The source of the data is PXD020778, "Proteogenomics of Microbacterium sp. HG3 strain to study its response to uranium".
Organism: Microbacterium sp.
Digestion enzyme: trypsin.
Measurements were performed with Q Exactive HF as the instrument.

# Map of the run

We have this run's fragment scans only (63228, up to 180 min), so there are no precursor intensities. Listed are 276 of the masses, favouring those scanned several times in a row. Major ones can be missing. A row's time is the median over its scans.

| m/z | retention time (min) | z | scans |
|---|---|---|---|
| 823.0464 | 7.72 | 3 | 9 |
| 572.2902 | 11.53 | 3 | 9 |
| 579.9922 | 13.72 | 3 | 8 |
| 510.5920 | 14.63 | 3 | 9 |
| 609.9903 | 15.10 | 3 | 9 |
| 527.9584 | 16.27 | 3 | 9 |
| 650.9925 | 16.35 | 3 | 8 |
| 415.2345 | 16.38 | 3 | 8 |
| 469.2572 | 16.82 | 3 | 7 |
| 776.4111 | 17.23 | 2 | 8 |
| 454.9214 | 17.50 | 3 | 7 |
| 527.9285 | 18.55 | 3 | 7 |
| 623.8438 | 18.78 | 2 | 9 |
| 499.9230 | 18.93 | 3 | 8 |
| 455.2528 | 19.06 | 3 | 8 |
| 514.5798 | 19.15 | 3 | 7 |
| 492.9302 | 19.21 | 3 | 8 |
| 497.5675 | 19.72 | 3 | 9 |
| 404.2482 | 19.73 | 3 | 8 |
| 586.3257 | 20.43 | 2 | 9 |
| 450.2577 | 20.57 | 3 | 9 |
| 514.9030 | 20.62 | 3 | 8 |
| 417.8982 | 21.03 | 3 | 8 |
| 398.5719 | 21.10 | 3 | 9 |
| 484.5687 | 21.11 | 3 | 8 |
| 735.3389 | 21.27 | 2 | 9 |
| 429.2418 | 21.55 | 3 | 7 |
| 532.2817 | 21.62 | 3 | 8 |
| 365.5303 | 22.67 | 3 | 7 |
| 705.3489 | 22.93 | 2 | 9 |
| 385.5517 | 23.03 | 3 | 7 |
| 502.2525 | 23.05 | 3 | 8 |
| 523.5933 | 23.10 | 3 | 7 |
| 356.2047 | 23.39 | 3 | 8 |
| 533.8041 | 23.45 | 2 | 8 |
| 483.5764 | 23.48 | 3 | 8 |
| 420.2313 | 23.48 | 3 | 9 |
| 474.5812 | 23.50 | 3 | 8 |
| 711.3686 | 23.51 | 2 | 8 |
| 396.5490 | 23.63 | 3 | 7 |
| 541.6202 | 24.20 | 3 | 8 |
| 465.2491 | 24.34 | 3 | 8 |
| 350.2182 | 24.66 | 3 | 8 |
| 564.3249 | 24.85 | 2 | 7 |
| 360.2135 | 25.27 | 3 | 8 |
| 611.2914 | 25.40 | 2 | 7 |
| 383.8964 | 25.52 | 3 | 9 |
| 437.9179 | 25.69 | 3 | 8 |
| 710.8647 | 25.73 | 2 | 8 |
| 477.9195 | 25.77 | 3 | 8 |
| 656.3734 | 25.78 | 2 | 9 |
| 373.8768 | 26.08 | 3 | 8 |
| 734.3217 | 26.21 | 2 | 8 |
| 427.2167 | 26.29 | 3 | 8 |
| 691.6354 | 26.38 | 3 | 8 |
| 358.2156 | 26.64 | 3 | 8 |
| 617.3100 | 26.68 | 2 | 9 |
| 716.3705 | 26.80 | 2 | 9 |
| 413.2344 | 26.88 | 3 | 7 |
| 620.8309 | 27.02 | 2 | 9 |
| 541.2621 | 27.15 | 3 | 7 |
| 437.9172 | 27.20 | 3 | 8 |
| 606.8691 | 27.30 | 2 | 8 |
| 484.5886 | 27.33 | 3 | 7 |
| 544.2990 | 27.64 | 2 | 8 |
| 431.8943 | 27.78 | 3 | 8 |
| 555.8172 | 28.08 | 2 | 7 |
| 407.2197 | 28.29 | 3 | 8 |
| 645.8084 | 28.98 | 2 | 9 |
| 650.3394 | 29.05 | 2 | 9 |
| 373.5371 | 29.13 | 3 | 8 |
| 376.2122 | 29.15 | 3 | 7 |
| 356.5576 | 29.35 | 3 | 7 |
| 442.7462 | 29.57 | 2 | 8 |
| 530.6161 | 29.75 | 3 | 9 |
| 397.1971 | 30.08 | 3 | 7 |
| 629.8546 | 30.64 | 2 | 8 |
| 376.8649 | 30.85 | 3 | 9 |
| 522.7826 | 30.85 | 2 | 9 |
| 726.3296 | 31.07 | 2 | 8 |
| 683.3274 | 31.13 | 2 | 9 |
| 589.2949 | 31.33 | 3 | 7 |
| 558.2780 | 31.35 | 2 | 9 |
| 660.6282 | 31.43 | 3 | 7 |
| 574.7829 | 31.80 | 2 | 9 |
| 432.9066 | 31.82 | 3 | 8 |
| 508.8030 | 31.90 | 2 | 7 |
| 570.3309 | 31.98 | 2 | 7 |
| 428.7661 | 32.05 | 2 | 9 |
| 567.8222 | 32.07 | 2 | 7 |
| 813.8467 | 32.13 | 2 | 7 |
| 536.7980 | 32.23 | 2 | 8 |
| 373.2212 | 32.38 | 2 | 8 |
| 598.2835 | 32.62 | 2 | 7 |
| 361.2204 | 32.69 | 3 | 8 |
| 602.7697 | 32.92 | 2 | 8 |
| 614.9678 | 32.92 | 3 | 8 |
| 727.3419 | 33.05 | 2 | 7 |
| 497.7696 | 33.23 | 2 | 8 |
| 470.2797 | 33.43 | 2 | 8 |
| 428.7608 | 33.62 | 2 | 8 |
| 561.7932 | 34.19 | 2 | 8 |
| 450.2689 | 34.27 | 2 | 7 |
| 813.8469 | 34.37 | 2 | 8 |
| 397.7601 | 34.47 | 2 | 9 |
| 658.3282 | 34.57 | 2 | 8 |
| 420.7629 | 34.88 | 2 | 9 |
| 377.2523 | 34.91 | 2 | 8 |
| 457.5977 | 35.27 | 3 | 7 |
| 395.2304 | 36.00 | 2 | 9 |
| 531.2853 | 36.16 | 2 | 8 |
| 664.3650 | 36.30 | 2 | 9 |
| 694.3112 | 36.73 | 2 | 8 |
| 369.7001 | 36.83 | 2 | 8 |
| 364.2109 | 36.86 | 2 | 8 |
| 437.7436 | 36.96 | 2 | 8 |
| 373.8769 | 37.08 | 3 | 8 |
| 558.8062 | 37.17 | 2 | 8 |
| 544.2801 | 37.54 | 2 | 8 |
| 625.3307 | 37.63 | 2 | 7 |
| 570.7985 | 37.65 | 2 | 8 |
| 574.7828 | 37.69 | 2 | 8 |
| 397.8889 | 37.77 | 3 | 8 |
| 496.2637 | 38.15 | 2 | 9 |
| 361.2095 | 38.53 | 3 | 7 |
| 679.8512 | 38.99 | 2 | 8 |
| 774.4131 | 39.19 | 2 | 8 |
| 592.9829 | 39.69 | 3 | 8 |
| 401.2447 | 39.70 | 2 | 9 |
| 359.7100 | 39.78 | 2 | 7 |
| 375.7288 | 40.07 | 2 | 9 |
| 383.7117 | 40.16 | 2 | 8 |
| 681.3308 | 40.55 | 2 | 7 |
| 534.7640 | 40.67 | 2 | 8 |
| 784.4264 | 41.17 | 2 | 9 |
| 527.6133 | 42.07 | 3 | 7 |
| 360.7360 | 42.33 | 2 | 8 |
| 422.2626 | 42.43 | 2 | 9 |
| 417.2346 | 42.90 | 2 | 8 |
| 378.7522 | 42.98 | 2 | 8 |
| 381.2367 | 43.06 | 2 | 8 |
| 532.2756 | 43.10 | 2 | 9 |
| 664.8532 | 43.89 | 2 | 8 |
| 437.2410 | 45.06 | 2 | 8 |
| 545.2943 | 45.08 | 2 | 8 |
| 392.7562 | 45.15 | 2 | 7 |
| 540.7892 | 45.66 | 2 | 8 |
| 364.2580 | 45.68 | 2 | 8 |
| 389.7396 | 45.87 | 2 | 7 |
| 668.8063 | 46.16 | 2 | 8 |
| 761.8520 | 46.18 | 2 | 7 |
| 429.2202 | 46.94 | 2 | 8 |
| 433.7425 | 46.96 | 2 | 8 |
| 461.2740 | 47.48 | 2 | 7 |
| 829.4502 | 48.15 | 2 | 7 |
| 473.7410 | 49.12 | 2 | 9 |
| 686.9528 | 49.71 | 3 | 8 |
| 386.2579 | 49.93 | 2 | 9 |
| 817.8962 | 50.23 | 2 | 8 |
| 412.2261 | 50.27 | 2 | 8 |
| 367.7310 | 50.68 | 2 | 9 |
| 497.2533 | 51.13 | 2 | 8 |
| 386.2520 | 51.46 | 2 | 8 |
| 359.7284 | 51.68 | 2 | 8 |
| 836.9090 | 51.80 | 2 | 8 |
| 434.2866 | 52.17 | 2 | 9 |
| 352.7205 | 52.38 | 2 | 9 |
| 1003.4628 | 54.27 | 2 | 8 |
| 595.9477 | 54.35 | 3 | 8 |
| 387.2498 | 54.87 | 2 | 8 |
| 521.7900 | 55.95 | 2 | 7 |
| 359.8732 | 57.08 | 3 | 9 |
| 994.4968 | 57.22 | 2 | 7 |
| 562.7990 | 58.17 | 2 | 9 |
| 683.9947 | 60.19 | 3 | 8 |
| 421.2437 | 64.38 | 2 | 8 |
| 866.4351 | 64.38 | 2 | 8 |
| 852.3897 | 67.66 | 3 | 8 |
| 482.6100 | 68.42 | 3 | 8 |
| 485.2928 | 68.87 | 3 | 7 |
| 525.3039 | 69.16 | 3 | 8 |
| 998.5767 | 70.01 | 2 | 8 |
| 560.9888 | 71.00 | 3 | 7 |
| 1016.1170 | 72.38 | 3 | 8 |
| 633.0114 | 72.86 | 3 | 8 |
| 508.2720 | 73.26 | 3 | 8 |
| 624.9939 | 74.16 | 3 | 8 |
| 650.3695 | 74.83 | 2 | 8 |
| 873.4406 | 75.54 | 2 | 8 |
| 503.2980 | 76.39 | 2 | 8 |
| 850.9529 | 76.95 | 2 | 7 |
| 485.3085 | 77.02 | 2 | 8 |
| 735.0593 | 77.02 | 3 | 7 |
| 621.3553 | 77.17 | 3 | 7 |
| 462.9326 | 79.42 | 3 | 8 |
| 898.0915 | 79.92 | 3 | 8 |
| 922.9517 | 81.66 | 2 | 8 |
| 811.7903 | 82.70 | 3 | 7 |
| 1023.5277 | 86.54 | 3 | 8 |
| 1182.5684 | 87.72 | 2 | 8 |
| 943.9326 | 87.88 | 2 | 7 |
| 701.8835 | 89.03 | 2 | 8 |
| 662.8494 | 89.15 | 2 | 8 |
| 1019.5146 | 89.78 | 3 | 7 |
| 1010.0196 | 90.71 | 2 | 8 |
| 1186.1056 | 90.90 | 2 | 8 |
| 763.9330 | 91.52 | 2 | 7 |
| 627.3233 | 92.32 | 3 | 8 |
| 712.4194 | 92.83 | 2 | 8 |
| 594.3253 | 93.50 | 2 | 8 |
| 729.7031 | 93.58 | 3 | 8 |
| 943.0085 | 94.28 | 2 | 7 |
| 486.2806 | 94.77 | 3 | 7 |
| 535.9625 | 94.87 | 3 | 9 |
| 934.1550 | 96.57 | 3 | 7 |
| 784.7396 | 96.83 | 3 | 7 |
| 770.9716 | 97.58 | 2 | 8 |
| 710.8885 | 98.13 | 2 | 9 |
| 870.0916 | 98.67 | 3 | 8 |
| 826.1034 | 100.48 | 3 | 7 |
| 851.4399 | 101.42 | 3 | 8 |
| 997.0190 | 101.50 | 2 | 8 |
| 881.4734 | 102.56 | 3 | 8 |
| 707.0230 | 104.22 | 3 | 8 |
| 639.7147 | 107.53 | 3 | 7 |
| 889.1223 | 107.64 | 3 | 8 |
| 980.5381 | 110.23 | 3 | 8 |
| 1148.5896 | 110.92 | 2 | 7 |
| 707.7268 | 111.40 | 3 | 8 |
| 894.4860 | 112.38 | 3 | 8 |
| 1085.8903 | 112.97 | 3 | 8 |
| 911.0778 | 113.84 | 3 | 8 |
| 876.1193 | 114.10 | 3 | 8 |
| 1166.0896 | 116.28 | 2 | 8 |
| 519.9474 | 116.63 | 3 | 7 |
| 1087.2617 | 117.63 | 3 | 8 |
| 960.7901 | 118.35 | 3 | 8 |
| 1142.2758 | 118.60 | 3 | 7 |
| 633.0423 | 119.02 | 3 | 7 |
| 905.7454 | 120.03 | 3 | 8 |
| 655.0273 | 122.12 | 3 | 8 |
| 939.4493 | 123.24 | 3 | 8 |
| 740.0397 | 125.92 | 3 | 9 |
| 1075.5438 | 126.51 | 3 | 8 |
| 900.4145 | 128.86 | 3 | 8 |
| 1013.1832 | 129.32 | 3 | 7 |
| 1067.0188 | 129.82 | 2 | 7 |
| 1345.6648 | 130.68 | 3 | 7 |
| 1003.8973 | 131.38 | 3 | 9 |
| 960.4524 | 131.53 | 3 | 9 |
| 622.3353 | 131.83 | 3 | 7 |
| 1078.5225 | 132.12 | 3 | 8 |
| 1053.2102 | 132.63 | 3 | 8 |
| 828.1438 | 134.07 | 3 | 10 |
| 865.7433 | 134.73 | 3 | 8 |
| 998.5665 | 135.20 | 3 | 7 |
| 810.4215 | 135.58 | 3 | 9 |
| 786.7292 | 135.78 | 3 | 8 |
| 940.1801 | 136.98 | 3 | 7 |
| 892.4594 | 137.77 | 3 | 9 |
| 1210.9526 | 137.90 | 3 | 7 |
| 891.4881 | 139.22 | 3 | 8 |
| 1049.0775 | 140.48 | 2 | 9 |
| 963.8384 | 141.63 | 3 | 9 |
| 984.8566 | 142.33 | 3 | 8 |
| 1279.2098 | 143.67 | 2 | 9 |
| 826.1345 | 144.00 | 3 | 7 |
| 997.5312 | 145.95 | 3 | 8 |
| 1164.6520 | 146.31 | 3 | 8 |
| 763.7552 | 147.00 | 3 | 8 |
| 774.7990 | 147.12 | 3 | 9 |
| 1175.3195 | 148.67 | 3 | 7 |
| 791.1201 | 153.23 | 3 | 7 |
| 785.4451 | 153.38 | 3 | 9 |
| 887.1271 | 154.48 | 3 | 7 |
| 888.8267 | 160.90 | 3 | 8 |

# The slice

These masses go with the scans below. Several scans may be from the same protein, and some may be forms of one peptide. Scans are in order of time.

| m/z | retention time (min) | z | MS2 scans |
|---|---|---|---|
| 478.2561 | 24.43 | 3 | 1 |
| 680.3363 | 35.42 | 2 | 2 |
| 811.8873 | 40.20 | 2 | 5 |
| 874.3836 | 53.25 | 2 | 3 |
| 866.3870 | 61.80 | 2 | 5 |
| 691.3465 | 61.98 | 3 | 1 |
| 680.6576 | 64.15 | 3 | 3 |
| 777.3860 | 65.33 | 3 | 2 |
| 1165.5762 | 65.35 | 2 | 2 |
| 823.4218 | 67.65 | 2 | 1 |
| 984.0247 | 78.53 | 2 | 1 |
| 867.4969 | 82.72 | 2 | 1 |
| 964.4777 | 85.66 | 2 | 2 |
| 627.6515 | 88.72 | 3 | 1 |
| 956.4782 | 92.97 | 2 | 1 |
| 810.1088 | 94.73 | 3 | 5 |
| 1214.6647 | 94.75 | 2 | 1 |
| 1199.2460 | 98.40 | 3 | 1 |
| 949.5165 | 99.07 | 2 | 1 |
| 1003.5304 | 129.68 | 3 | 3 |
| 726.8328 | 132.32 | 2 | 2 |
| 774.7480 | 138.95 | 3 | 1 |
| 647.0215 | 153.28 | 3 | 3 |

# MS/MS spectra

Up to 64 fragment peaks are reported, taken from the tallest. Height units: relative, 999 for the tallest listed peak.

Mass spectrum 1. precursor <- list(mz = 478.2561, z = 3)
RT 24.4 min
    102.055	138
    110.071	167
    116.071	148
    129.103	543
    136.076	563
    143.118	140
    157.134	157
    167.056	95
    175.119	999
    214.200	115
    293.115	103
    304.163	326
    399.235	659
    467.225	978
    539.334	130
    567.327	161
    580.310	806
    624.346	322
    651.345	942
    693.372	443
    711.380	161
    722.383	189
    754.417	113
Fragment assignments: 175.12 y1; 467.23 y3; 651.35 y5; 580.31 y4; 399.24 b3; 136.08 imm. Y; 693.37 b7-H2O; 304.16 y2; 624.35 b6; 722.38 y6; 567.33 b5; 711.38 b7; 102.06 imm. E; 539.33 a5; 293.12 int YE
Candidate: RIEPAGSAALYER [0.99]
Protein: Ferric uptake regulation protein FurA (MLI01_02870, A0A4Y4B3X8, Microbacterium maritypicum)

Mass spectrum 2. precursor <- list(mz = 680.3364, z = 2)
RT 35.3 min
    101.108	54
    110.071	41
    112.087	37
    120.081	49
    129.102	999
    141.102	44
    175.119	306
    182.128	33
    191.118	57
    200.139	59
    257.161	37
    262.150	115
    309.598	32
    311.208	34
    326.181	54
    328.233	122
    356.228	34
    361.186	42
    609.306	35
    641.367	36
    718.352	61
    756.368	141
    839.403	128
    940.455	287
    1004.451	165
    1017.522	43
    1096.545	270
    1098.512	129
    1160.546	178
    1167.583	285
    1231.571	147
Fragment assignments: 175.12 y1; 940.46 y8-CH4SO; 1167.58 y11-CH4SO; 1096.55 y10-CH4SO; 1160.55 y10; 1004.45 y8; 1231.57 y11; 756.37 y6; 839.40 y7-CH4SO; 328.23 a4; 200.14 b2; 101.11 a1; 120.08 imm. F; 361.19 y3; 257.16 b3; 112.09 imm. R-NH3; 609.31 y5; 356.23 b4; 182.13 b2-H2O
Candidate: KAGVTM(ox)FFTGER [0.90]
Protein: Bifunctional phosphoribosylaminoimidazolecarboxamide formyltransferase/IMP cyclohydrolase (purH, A0ACD4B8Z2, Microbacterium maritypicum)

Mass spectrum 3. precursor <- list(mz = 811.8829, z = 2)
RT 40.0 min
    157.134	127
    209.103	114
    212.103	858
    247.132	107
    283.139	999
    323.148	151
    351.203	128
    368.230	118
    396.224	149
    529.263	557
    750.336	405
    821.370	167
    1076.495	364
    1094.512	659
Fragment assignments: 283.14 int ANP; 212.10 int NP; 1094.51 b11; 529.26 y5; 750.34 b7; 1076.50 b11-H2O; 821.37 b8; 323.15 b3; 396.22 int PNAL; 209.10 b2; 247.13 y2
Candidate: HANPC(cam)GIATTAPNALD [0.90]
Protein: Bifunctional phosphoribosylaminoimidazolecarboxamide formyltransferase/IMP cyclohydrolase (purH, A0ACD4B8Z2, Microbacterium maritypicum)

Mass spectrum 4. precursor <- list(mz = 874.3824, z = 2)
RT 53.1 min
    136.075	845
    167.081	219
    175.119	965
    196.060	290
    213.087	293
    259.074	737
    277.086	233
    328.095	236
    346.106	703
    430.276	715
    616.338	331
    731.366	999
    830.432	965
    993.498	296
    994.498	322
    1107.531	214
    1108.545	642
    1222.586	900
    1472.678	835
Fragment assignments: 731.37 y7; 830.43 y8; 175.12 y1; 136.08 imm. Y; 259.07 b2-H2O; 430.28 y4; 346.11 b3-H2O; 616.34 y6; 994.50 y9 isotope; 993.50 y9; 213.09 b2-CH4SO; 277.09 b2; 1107.53 y10
Candidate: EM(ox)SYNNYVDADAALR [0.99]
Protein: Bifunctional phosphoribosylaminoimidazolecarboxamide formyltransferase/IMP cyclohydrolase (purH, A0ACD4B8Z2, Microbacterium maritypicum)

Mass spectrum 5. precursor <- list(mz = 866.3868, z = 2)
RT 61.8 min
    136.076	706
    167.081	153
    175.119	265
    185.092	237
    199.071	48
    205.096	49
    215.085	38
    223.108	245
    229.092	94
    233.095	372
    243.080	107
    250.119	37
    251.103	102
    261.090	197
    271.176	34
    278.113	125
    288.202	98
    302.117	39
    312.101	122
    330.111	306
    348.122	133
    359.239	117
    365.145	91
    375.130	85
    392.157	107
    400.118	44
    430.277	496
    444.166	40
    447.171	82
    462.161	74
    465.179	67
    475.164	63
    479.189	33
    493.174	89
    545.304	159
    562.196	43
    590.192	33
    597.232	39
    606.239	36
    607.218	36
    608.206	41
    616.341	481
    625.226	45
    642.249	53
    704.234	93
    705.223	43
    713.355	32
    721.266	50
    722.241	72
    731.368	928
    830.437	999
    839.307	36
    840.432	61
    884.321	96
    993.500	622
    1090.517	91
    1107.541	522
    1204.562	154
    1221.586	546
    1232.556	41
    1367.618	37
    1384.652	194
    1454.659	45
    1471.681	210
Relative to scan 4, this peptide measures about 15.99 Da lighter. Shared peaks include that scan's y1, y4, y6, y7, y8, y9 and y10. Moved by the same mass: that scan's b2 to 261.09.
Fragment assignments: 830.44 y8; 731.37 y7; 136.08 imm. Y; 993.50 y9; 1221.59 y11; 1107.54 y10; 430.28 y4; 616.34 y6; 233.10 a2; 330.11 b3-H2O; 175.12 y1; 223.11 int SY-CO; 1471.68 y13; 261.09 b2; 1384.65 y12; 545.30 y5; 1204.56 y11-NH3; 348.12 b3; 278.11 int YN; 359.24 y3; 392.16 int YNN; 243.08 b2-H2O; 251.10 int SY; 288.20 y2; 884.32 b7-H2O; 229.09 int NN; 365.15 int SYN; 1090.52 y10-NH3; 493.17 b4-H2O; 722.24 b6-NH3; 721.27 b6-H2O; 1454.66 y13-NH3; 625.23 b5; 608.21 b5-NH3; 597.23 a5; 1367.62 y12-NH3; 250.12 int YN-CO; 607.22 b5-H2O; 271.18 y2-NH3; 479.19 int SYNN; 713.36 y7-H2O
Candidate: EMSYNNYVDADAALR [0.99]
Protein: Bifunctional phosphoribosylaminoimidazolecarboxamide formyltransferase/IMP cyclohydrolase (purH, A0ACD4B8Z2, Microbacterium maritypicum)

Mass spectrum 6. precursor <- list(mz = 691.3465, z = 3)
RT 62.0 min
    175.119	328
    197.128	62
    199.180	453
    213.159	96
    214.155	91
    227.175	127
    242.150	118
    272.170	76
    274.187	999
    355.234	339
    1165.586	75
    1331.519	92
Fragment assignments: 274.19 y2; 199.18 a2; 355.23 b3; 175.12 y1; 227.18 b2; 242.15 int LQ; 214.16 int LQ-CO
Candidate: LLQLPEDWQQERM(ox)DVR [0.90]
Protein: Bifunctional phosphoribosylaminoimidazolecarboxamide formyltransferase/IMP cyclohydrolase (purH, A0ACD4B8Z2, Microbacterium maritypicum)

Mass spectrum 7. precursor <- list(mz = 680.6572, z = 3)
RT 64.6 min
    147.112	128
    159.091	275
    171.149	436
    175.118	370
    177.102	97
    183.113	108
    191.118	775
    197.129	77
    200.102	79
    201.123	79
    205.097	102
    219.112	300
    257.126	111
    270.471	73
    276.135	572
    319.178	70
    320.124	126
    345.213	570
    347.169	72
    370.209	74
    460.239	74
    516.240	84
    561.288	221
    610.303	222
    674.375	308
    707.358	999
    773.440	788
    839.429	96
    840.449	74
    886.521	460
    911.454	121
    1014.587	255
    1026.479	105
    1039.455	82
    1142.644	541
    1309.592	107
Fragment assignments: 707.36 y6; 175.12 y1; 610.30 y5; 320.12 int GFD; 911.45 y8; 257.13 y4^2; 1309.59 y12; 1026.48 y9; 205.10 y3-NH3^2
Candidate: GAVGFDIAGPEDGFPPSNHR [0.90]
Protein: adenosine deaminase (add1, A0A4Y4B7Y2, Microbacterium maritypicum)
Probable co-eluting peptide: AFGAQIVLTDPTK (2+), giving 147.11 y1; 219.11 b2; 276.14 b3; 345.21 y3; 347.17 b4; 460.24 y4; 561.29 y5; 674.38 y6; 773.44 y7; 886.52 y8; 1014.59 y9; 1142.64 y11

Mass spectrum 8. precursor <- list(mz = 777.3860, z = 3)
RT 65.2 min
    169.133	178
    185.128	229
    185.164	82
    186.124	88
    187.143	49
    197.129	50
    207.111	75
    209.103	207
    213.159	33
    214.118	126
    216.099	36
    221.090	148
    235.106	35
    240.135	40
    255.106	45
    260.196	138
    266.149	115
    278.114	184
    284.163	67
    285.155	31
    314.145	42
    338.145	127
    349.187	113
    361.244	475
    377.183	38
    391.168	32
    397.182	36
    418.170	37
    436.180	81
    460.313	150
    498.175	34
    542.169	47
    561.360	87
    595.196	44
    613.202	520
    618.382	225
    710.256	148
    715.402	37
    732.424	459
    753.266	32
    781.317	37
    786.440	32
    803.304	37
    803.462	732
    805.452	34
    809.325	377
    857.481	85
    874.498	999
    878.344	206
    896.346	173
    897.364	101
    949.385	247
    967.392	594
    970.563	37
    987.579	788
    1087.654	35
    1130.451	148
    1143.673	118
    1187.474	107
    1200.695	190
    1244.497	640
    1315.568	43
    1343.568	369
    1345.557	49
Fragment assignments: 874.50 y9; 987.58 y10; 803.46 y8; 1244.50 b12; 967.39 b9; 613.20 b5; 361.24 y3; 732.42 y7; 809.33 b7; 1343.57 b13; 949.39 b9-H2O; 185.13 int IA; 618.38 y6; 209.10 b2; 878.34 b8-H2O; 1200.70 y13; 278.11 int YGG; 169.13 int PV-CO; 460.31 y4; 710.26 b6; 1130.45 b10; 221.09 int YG; 260.20 y2; 338.15 b3; 214.12 int GGV; 1143.67 y12; 266.15 int PVS-H2O; 1187.47 b11; 561.36 y5; 185.16 int VI-CO; 207.11 int AY-CO; 284.16 int PVS; 197.13 int PV; 542.17 int HEC(cam)D; 595.20 b5-H2O; 1315.57 a13; 314.15 int AANG; 377.18 int YGGV; 970.56 y10-NH3; 715.40 y7-NH3; 235.11 int AY; 498.18 b4; 213.16 int VI; 786.44 y8-NH3
Candidate: AHEC(cam)DPVSAYGGVIAANGTVTLK [0.99]
Protein: Bifunctional phosphoribosylaminoimidazolecarboxamide formyltransferase/IMP cyclohydrolase (purH, A0ACD4B8Z2, Microbacterium maritypicum)

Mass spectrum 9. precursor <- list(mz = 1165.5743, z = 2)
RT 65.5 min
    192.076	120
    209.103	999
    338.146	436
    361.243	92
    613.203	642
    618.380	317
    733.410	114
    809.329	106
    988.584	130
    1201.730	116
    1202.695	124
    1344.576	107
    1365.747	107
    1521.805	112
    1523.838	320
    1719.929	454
The same neutral mass as scan 8, in a different charge state and at about the same time. Recurring here: scan 8's b2, b3, b5, b7, y3 and y6.
Fragment assignments: 209.10 b2; 613.20 b5; 338.15 b3; 618.38 y6; 1521.81 y16; 809.33 b7; 361.24 y3
Candidate: AHEC(cam)DPVSAYGGVIAANGTVTLK [0.90]
Protein: Bifunctional phosphoribosylaminoimidazolecarboxamide formyltransferase/IMP cyclohydrolase (purH, A0ACD4B8Z2, Microbacterium maritypicum)

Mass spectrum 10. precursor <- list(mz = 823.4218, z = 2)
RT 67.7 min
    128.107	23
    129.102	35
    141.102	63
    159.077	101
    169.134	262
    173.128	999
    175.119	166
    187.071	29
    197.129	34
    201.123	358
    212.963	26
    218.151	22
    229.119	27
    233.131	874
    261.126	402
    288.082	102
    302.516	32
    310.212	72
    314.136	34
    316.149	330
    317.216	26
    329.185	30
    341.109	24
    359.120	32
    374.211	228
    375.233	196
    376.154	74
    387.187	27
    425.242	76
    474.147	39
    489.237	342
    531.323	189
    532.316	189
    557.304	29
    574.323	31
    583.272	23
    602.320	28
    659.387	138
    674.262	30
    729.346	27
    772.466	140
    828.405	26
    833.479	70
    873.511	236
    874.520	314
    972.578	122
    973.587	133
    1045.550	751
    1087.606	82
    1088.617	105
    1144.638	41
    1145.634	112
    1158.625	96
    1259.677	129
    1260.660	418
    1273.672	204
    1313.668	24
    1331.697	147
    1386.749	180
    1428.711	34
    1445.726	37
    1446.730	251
Fragment assignments: 173.13 a2; 201.12 b2; 316.15 b3; 873.51 y8; 375.23 y3; 531.32 y5; 175.12 y1; 772.47 y7; 659.39 y6; 973.59 y9 isotope; 1259.68 y12; 972.58 y9; 1088.62 y10 isotope; 288.08 int N(deam)GD; 1087.61 y10; 1144.64 y11; 1445.73 y14; 1428.71 y14-NH3; 359.12 int DAN(deam)G; 674.26 b7; 387.19 b4; 1313.67 y13-NH3
Candidate: SIDAN(deam)GDVTLQGVSLR [0.99]
Protein: adenosine deaminase (add1, A0A4Y4B7Y2, Microbacterium maritypicum)

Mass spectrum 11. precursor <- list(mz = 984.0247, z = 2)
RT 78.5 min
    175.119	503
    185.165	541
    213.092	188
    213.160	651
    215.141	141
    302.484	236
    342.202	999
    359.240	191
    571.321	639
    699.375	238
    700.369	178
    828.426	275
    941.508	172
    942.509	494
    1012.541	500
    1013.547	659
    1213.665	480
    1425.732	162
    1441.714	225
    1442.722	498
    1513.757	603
Fragment assignments: 342.20 b3; 213.16 b2; 571.32 y5; 185.17 a2; 175.12 y1; 1012.54 y9; 828.43 y7; 699.38 y6; 1441.71 y13; 359.24 y3; 941.51 y8
Candidate: IVELANDSLALEQPDLAR [0.99]

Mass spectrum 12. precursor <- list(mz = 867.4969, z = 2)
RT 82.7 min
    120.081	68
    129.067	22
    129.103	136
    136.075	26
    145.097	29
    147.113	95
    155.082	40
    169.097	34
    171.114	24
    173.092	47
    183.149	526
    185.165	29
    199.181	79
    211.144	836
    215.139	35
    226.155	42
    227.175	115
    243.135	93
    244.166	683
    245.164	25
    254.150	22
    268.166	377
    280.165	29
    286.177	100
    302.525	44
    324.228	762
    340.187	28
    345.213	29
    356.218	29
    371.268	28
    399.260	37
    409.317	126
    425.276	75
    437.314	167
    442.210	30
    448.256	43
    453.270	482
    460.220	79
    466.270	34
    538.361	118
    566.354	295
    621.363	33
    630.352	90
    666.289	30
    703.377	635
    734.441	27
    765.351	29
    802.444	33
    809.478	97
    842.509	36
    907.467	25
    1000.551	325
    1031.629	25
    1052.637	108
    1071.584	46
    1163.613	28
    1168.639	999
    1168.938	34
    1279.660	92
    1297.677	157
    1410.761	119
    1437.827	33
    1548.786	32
Fragment assignments: 1168.64 y12; 211.14 b2; 324.23 b3; 244.17 y2; 703.38 y7; 183.15 a2; 453.27 int PLLE; 1000.55 y10; 566.35 b5; 437.31 b4; 1297.68 y13; 129.10 y1-H2O; 409.32 a4; 1410.76 y14; 538.36 a5; 227.18 int LL; 147.11 y1; 243.14 int LE; 1279.66 y13-H2O; 460.22 int PGGFT; 199.18 int LL-CO; 120.08 imm. F; 1071.58 y11; 226.16 y2-H2O; 155.08 int PG; 215.14 int LE-CO; 169.10 int PA; 621.36 int PLLEPA; 802.44 y8; 345.21 y3; 356.22 int LLE; 340.19 int LEP; 734.44 b7; 254.15 int VPG
Candidate: IPLLEPAPTVPGGFTPK [0.99]
Probable co-eluting peptide: ATLLVEDGQHVTVGQPILVGTLDPK (3+), giving 173.09 b2; 286.18 b3; 399.26 b4; 1052.64 y10; 1163.61 b11; 1437.83 y14

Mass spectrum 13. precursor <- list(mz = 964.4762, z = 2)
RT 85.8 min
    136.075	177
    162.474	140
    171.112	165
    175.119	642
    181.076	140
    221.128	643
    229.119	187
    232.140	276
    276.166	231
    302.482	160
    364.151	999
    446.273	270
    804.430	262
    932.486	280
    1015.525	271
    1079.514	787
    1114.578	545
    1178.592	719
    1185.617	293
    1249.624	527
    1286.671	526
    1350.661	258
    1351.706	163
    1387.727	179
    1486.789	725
Fragment assignments: 364.15 b3; 1079.51 y9; 1178.59 y10; 221.13 a2; 175.12 y1; 1249.62 y11; 1286.67 y12-CH4SO; 1185.62 y11-CH4SO; 932.49 y8; 446.27 y4; 804.43 y7; 1350.66 y12; 276.17 y2; 229.12 int DL; 1387.73 y13-CH4SO; 171.11 int AV
Candidate: TFDLTTAVM(ox)QTQEGLTR [0.99]
Protein: adenosine deaminase (add1, A0A4Y4B7Y2, Microbacterium maritypicum)

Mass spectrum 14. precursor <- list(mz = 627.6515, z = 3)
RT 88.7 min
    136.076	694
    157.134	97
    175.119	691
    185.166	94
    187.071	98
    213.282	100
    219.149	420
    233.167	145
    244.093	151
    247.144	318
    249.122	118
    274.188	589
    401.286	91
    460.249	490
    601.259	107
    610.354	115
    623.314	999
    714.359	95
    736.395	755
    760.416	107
Fragment assignments: 623.31 y5; 736.40 y6; 136.08 imm. Y; 175.12 y1; 274.19 y2; 460.25 y4; 219.15 int FV-CO; 247.14 int FV; 244.09 int QD; 249.12 a2; 601.26 b5-H2O; 187.07 int AD; 714.36 b6-H2O
Candidate: EFVQDLAADGVIYGEVR [0.90]
Protein: adenosine deaminase (add1, A0A4Y4B7Y2, Microbacterium maritypicum)

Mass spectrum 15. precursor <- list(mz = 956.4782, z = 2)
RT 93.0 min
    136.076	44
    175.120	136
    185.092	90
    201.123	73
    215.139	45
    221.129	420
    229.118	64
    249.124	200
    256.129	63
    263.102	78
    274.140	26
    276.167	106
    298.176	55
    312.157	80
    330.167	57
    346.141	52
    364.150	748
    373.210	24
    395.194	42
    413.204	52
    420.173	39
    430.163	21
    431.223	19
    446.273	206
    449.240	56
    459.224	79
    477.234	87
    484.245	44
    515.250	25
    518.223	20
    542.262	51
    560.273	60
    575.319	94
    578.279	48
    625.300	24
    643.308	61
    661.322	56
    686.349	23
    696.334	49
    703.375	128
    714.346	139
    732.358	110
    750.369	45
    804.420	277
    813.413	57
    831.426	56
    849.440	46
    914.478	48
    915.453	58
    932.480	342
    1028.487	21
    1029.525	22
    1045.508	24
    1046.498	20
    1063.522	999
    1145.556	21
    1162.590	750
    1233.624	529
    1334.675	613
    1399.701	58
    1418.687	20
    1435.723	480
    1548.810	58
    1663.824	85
Against scan 13, the neutral mass is about 16.00 Da lighter. The peaks in common include scan 13's b3, y1, y2, y4, y7 and y8. Moved by the same mass: scan 13's y9 to 1063.52, y10 to 1162.59, y11 to 1233.62, y12 to 1334.68.
Fragment assignments: 1063.52 y9; 1162.59 y10; 364.15 b3; 1334.68 y12; 1233.62 y11; 1435.72 y13; 221.13 a2; 932.48 y8; 804.42 y7; 446.27 y4; 249.12 b2; 175.12 y1; 703.38 y6; 732.36 b7-H2O; 276.17 y2; 575.32 y5; 477.23 b4; 1663.82 y15; 312.16 int DLT-H2O; 459.22 b4-H2O; 263.10 int FD; 201.12 int DL-CO; 229.12 int DL; 256.13 int TTA-H2O; 560.27 b5-H2O; 915.45 y8-NH3; 1548.81 y14; 330.17 int DLT; 661.32 b6-H2O; 831.43 b8-H2O; 449.24 a4; 346.14 b3-H2O; 914.48 y8-H2O; 578.28 b5; 849.44 b8; 750.37 b7; 215.14 int LT; 274.14 int TTA; 1045.51 y9-H2O; 373.21 int TTAV; 686.35 y6-NH3; 1145.56 y10-NH3; 1046.50 y9-NH3; 1418.69 y13-NH3
Candidate: TFDLTTAVMQTQEGLTR [0.99]
Protein: adenosine deaminase (add1, A0A4Y4B7Y2, Microbacterium maritypicum)

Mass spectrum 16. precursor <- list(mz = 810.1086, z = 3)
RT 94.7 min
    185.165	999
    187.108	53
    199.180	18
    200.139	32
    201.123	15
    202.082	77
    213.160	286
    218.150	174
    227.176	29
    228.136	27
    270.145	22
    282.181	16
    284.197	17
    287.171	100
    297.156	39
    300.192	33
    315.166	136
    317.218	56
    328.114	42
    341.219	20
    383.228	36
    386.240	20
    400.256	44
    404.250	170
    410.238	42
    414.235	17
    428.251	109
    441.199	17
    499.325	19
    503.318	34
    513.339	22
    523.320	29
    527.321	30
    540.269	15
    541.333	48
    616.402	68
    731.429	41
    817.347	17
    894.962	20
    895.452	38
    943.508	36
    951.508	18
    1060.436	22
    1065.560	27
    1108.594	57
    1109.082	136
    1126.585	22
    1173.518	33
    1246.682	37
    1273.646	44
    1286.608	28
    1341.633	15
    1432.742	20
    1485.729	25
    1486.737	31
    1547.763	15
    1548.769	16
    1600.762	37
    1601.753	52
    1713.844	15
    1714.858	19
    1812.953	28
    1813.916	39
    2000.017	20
Fragment assignments: 185.17 a2; 213.16 b2; 218.15 y2; 404.25 y4; 315.17 int SGGL; 202.08 int SGG; 616.40 y6; 317.22 y3; 187.11 int VS; 328.11 int PDD; 731.43 y7; 1246.68 y11; 943.51 y9; 503.32 y5; 300.19 b3; 200.14 y2-H2O; 527.32 b6; 227.18 int LL; 228.14 int GGL; 894.96 y16^2; 386.24 y4-H2O; 1432.74 y13; 341.22 int GGLL; 499.33 a6; 951.51 y17^2; 199.18 int LL-CO; 414.24 b5; 441.20 int PDDI; 284.20 int GLL; 282.18 b3-H2O; 1548.77 y14 isotope; 201.12 y2-NH3; 540.27 int PDDIV; 1547.76 y14
Candidate: LVSGGLLLQDADRFPDDIVSVAK [0.99]
Protein: Bifunctional phosphoribosylaminoimidazolecarboxamide formyltransferase/IMP cyclohydrolase (purH, A0ACD4B8Z2, Microbacterium maritypicum)

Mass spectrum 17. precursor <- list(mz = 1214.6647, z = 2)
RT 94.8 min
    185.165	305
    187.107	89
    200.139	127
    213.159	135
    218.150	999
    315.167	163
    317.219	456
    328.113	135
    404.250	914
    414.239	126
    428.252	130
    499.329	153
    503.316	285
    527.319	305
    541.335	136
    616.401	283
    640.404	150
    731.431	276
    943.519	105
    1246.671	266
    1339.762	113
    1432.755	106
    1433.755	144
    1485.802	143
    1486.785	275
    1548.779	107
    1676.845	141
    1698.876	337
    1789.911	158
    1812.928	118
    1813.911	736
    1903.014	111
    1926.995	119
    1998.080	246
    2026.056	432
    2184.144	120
Same neutral mass as scan 16, at another charge and at about the same time. The peaks in common include scan 16's y3, y4, y5, y6, y7, y9, y11 and y13.
Fragment assignments: 218.15 y2; 404.25 y4; 317.22 y3; 185.17 a2; 527.32 b6; 503.32 y5; 616.40 y6; 731.43 y7; 1246.67 y11; 1998.08 y18-NH3; 315.17 int SGGL; 640.40 b7; 1433.76 y13 isotope; 1485.80 b14; 328.11 int PDD; 213.16 b2; 200.14 y2-H2O; 414.24 b5; 1812.93 b17; 1432.76 y13; 943.52 y9; 187.11 int VS
Candidate: LVSGGLLLQDADRFPDDIVSVAK [0.90]
Protein: Bifunctional phosphoribosylaminoimidazolecarboxamide formyltransferase/IMP cyclohydrolase (purH, A0ACD4B8Z2, Microbacterium maritypicum)

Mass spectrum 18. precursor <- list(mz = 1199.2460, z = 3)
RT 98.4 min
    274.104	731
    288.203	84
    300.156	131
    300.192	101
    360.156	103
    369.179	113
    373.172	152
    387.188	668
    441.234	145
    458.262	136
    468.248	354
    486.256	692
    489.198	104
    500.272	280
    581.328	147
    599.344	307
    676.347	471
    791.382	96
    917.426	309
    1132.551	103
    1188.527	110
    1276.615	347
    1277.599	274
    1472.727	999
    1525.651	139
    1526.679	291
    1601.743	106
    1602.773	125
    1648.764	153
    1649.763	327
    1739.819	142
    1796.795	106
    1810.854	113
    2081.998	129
Fragment assignments: 1472.73 y14; 274.10 int SGE; 486.26 b5; 387.19 y6-H2O^2; 676.35 y5; 468.25 b5-H2O; 1276.62 y12; 599.34 b6; 1648.76 y31^2; 581.33 b6-H2O; 1739.82 y33-H2O^2; 458.26 a5; 300.16 int GEL; 1601.74 y15; 489.20 int PFDE; 1132.55 y10; 360.16 int PFD; 300.19 b3; 791.38 y6; 288.20 y2
Candidate: VLSGELPFDESLLDGVDAHEPVGSAQAADMQELR [0.90]

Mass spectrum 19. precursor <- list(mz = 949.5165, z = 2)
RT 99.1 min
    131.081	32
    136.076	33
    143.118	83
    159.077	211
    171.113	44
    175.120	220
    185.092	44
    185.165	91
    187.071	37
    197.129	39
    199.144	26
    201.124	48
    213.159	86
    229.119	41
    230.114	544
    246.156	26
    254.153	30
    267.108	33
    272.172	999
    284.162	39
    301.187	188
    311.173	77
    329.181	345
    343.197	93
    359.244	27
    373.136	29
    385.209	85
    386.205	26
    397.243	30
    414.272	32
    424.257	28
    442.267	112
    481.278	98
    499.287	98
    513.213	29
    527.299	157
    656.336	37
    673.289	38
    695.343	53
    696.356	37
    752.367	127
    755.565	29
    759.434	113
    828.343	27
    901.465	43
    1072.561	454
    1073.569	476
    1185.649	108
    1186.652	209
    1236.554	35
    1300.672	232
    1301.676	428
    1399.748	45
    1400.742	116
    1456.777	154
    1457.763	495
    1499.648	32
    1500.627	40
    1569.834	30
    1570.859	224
Fragment assignments: 230.11 b3; 1073.57 y10 isotope; 1072.56 y10; 329.18 b4; 1300.67 y12; 175.12 y1; 159.08 b2; 301.19 a4; 1456.78 y14; 759.43 y7; 442.27 b5; 1185.65 y11; 481.28 b6-H2O; 499.29 b6; 385.21 int LGVD; 311.17 b4-H2O; 1399.75 y13; 131.08 a2; 414.27 a5; 1569.83 y15; 424.26 b5-H2O; 359.24 y3; 246.16 y2
Candidate: SAAVLGVDLPTDSLAEIAR [0.99]

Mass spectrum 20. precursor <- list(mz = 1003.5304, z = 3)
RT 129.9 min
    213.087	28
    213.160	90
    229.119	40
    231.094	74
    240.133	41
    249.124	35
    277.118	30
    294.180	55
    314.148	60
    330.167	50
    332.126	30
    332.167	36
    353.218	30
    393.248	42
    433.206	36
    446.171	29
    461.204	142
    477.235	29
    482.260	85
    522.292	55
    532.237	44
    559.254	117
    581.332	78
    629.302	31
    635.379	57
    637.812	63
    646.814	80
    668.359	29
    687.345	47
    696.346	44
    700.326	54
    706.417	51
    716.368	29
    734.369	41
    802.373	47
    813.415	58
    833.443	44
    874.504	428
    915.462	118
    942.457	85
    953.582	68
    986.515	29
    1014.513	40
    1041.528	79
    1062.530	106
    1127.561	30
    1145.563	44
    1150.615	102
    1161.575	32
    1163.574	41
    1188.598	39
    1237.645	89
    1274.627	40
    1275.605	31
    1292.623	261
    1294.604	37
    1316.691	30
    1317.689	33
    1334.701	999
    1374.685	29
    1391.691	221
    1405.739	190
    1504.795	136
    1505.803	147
Fragment assignments: 1334.70 y12; 874.50 y8; 1292.62 b11; 1391.69 b12; 1405.74 y13; 461.20 int PSFE; 1504.80 precursor^2; 915.46 b8; 559.25 b5; 1062.53 b9; 1150.62 y10; 213.16 int VI; 1237.65 y11; 482.26 int PAALE; 646.81 b11^2; 581.33 int PAALEV; 637.81 b11-H2O^2; 635.38 y5; 294.18 y2; 522.29 y4; 706.42 y6; 330.17 int TEV; 687.35 b6; 802.37 b7; 1145.56 b10-H2O; 696.35 b12^2; 393.25 y3; 1163.57 b10; 240.13 int PAA; 1274.63 b11-H2O; 229.12 int DI; 249.12 int FT; 1317.69 y12-NH3; 1275.61 b11-NH3; 353.22 int PAAL; 1316.69 y12-H2O; 332.13 b3; 277.12 int FE; 986.52 y9-NH3; 477.24 int DIFT; 446.17 b4
Candidate: MAENLKDIFTEVIVAPSFEPAALEVFK [0.99]
Protein: Bifunctional phosphoribosylaminoimidazolecarboxamide formyltransferase/IMP cyclohydrolase (purH, A0ACD4B8Z2, Microbacterium maritypicum)

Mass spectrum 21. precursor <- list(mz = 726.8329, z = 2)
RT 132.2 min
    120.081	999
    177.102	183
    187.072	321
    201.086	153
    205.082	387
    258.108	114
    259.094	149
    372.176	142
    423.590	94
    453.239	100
Fragment assignments: 120.08 imm. F; 205.08 y2; 187.07 y2-H2O; 201.09 int AE; 259.09 b2; 372.18 b3; 258.11 int AEG; 453.24 b4-H2O
Candidate: EELVEMIAEGFDA [0.90]
Protein: adenosine deaminase (add1, A0A4Y4B7Y2, Microbacterium maritypicum)

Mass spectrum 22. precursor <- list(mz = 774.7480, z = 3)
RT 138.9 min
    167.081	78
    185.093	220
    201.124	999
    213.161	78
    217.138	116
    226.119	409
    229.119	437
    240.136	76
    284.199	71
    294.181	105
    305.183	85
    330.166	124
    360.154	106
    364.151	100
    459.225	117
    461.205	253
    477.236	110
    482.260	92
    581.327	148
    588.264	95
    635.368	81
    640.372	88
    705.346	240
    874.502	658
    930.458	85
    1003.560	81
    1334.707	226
Compared with scan 20, this peptide measures about 686.35 Da lighter. Shared peaks include that scan's y2, y5, y8 and y12. Moved by the same mass: that scan's b8 to 229.12 (b2 here), b10 to 477.24 (b4 here), b12 to 705.35 (b6 here).
Fragment assignments: 201.12 a2; 874.50 y8; 229.12 b2; 461.21 int PSFE; 705.35 b6; 1334.71 y12; 185.09 int PS; 581.33 int PAALEV; 330.17 int TEV; 459.23 b4-H2O; 477.24 b4; 294.18 y2; 364.15 int SFE; 588.26 b5-H2O; 482.26 int PAALE; 1003.56 y9; 635.37 y5; 213.16 int VI; 167.08 int PS-H2O; 240.14 int PAA; 284.20 int IVA
Candidate: DIFTEVIVAPSFEPAALEVFK [0.90]
Protein: Bifunctional phosphoribosylaminoimidazolecarboxamide formyltransferase/IMP cyclohydrolase (purH, A0ACD4B8Z2, Microbacterium maritypicum)

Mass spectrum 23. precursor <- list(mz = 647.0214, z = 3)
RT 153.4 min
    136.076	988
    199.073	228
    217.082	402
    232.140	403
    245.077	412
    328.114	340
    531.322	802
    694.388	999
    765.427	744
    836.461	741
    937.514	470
Fragment assignments: 694.39 b9; 836.46 y16^2
Candidate: LGPGGLGAARDAVWTLTQR [0.60]
Protein: Lysophospholipase (DC432_05635, A0A2T7WRQ2, Microbacterium testaceum), if the peptide is right

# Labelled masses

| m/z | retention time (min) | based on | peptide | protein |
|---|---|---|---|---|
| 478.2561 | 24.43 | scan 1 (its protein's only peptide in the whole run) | RIEPAGSAALYER | Ferric uptake regulation protein FurA (A0A4Y4B3X8) (rests on one peptide) |
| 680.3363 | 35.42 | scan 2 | KAGVTM(ox)FFTGER | purH |
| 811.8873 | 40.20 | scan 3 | HANPC(cam)GIATTAPNALD | purH |
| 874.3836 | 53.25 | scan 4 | EM(ox)SYNNYVDADAALR | purH |
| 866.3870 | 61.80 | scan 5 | EMSYNNYVDADAALR | purH |
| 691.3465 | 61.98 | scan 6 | LLQLPEDWQQERM(ox)DVR | purH |
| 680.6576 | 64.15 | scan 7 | GAVGFDIAGPEDGFPPSNHR | add1 |
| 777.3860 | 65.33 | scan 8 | AHEC(cam)DPVSAYGGVIAANGTVTLK | purH |
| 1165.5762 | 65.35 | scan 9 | AHEC(cam)DPVSAYGGVIAANGTVTLK | purH |
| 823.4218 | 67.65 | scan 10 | SIDAN(deam)GDVTLQGVSLR | add1 |
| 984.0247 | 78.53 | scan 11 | IVELANDSLALEQPDLAR | - |
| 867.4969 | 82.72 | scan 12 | IPLLEPAPTVPGGFTPK | - |
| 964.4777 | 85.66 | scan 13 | TFDLTTAVM(ox)QTQEGLTR | add1 |
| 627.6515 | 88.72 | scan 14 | EFVQDLAADGVIYGEVR | add1 |
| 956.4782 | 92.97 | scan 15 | TFDLTTAVMQTQEGLTR | add1 |
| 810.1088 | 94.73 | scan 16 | LVSGGLLLQDADRFPDDIVSVAK | purH |
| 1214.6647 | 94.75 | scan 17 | LVSGGLLLQDADRFPDDIVSVAK | purH |
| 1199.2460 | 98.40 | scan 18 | VLSGELPFDESLLDGVDAHEPVGSAQAADMQELR | - |
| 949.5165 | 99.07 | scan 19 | SAAVLGVDLPTDSLAEIAR | - |
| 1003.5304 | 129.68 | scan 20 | MAENLKDIFTEVIVAPSFEPAALEVFK | purH |
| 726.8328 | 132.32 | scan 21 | EELVEMIAEGFDA | add1 |
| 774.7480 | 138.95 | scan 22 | DIFTEVIVAPSFEPAALEVFK | purH |
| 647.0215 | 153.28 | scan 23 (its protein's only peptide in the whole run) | LGPGGLGAARDAVWTLTQR (uncertain) | Lysophospholipase (A0A2T7WRQ2), if the peptide is right (rests on one peptide) |

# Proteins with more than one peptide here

- Scans 2, 3, 4, 5, 6, 8, 9, 16, 17, 20 and 22: 8 peptides of Bifunctional phosphoribosylaminoimidazolecarboxamide formyltransferase/IMP cyclohydrolase (purH, A0ACD4B8Z2, Microbacterium maritypicum). These scans cover residues 261-275, 290-305, 314-363, 370-408 and 520-531 of its 535 residues.
- Scans 7, 10, 13, 14, 15 and 21: 5 peptides of adenosine deaminase (add1, A0A4Y4B7Y2, Microbacterium maritypicum). These scans cover residues 2-17, 75-91, 95-111, 178-197 and 359-371 of its 371 residues.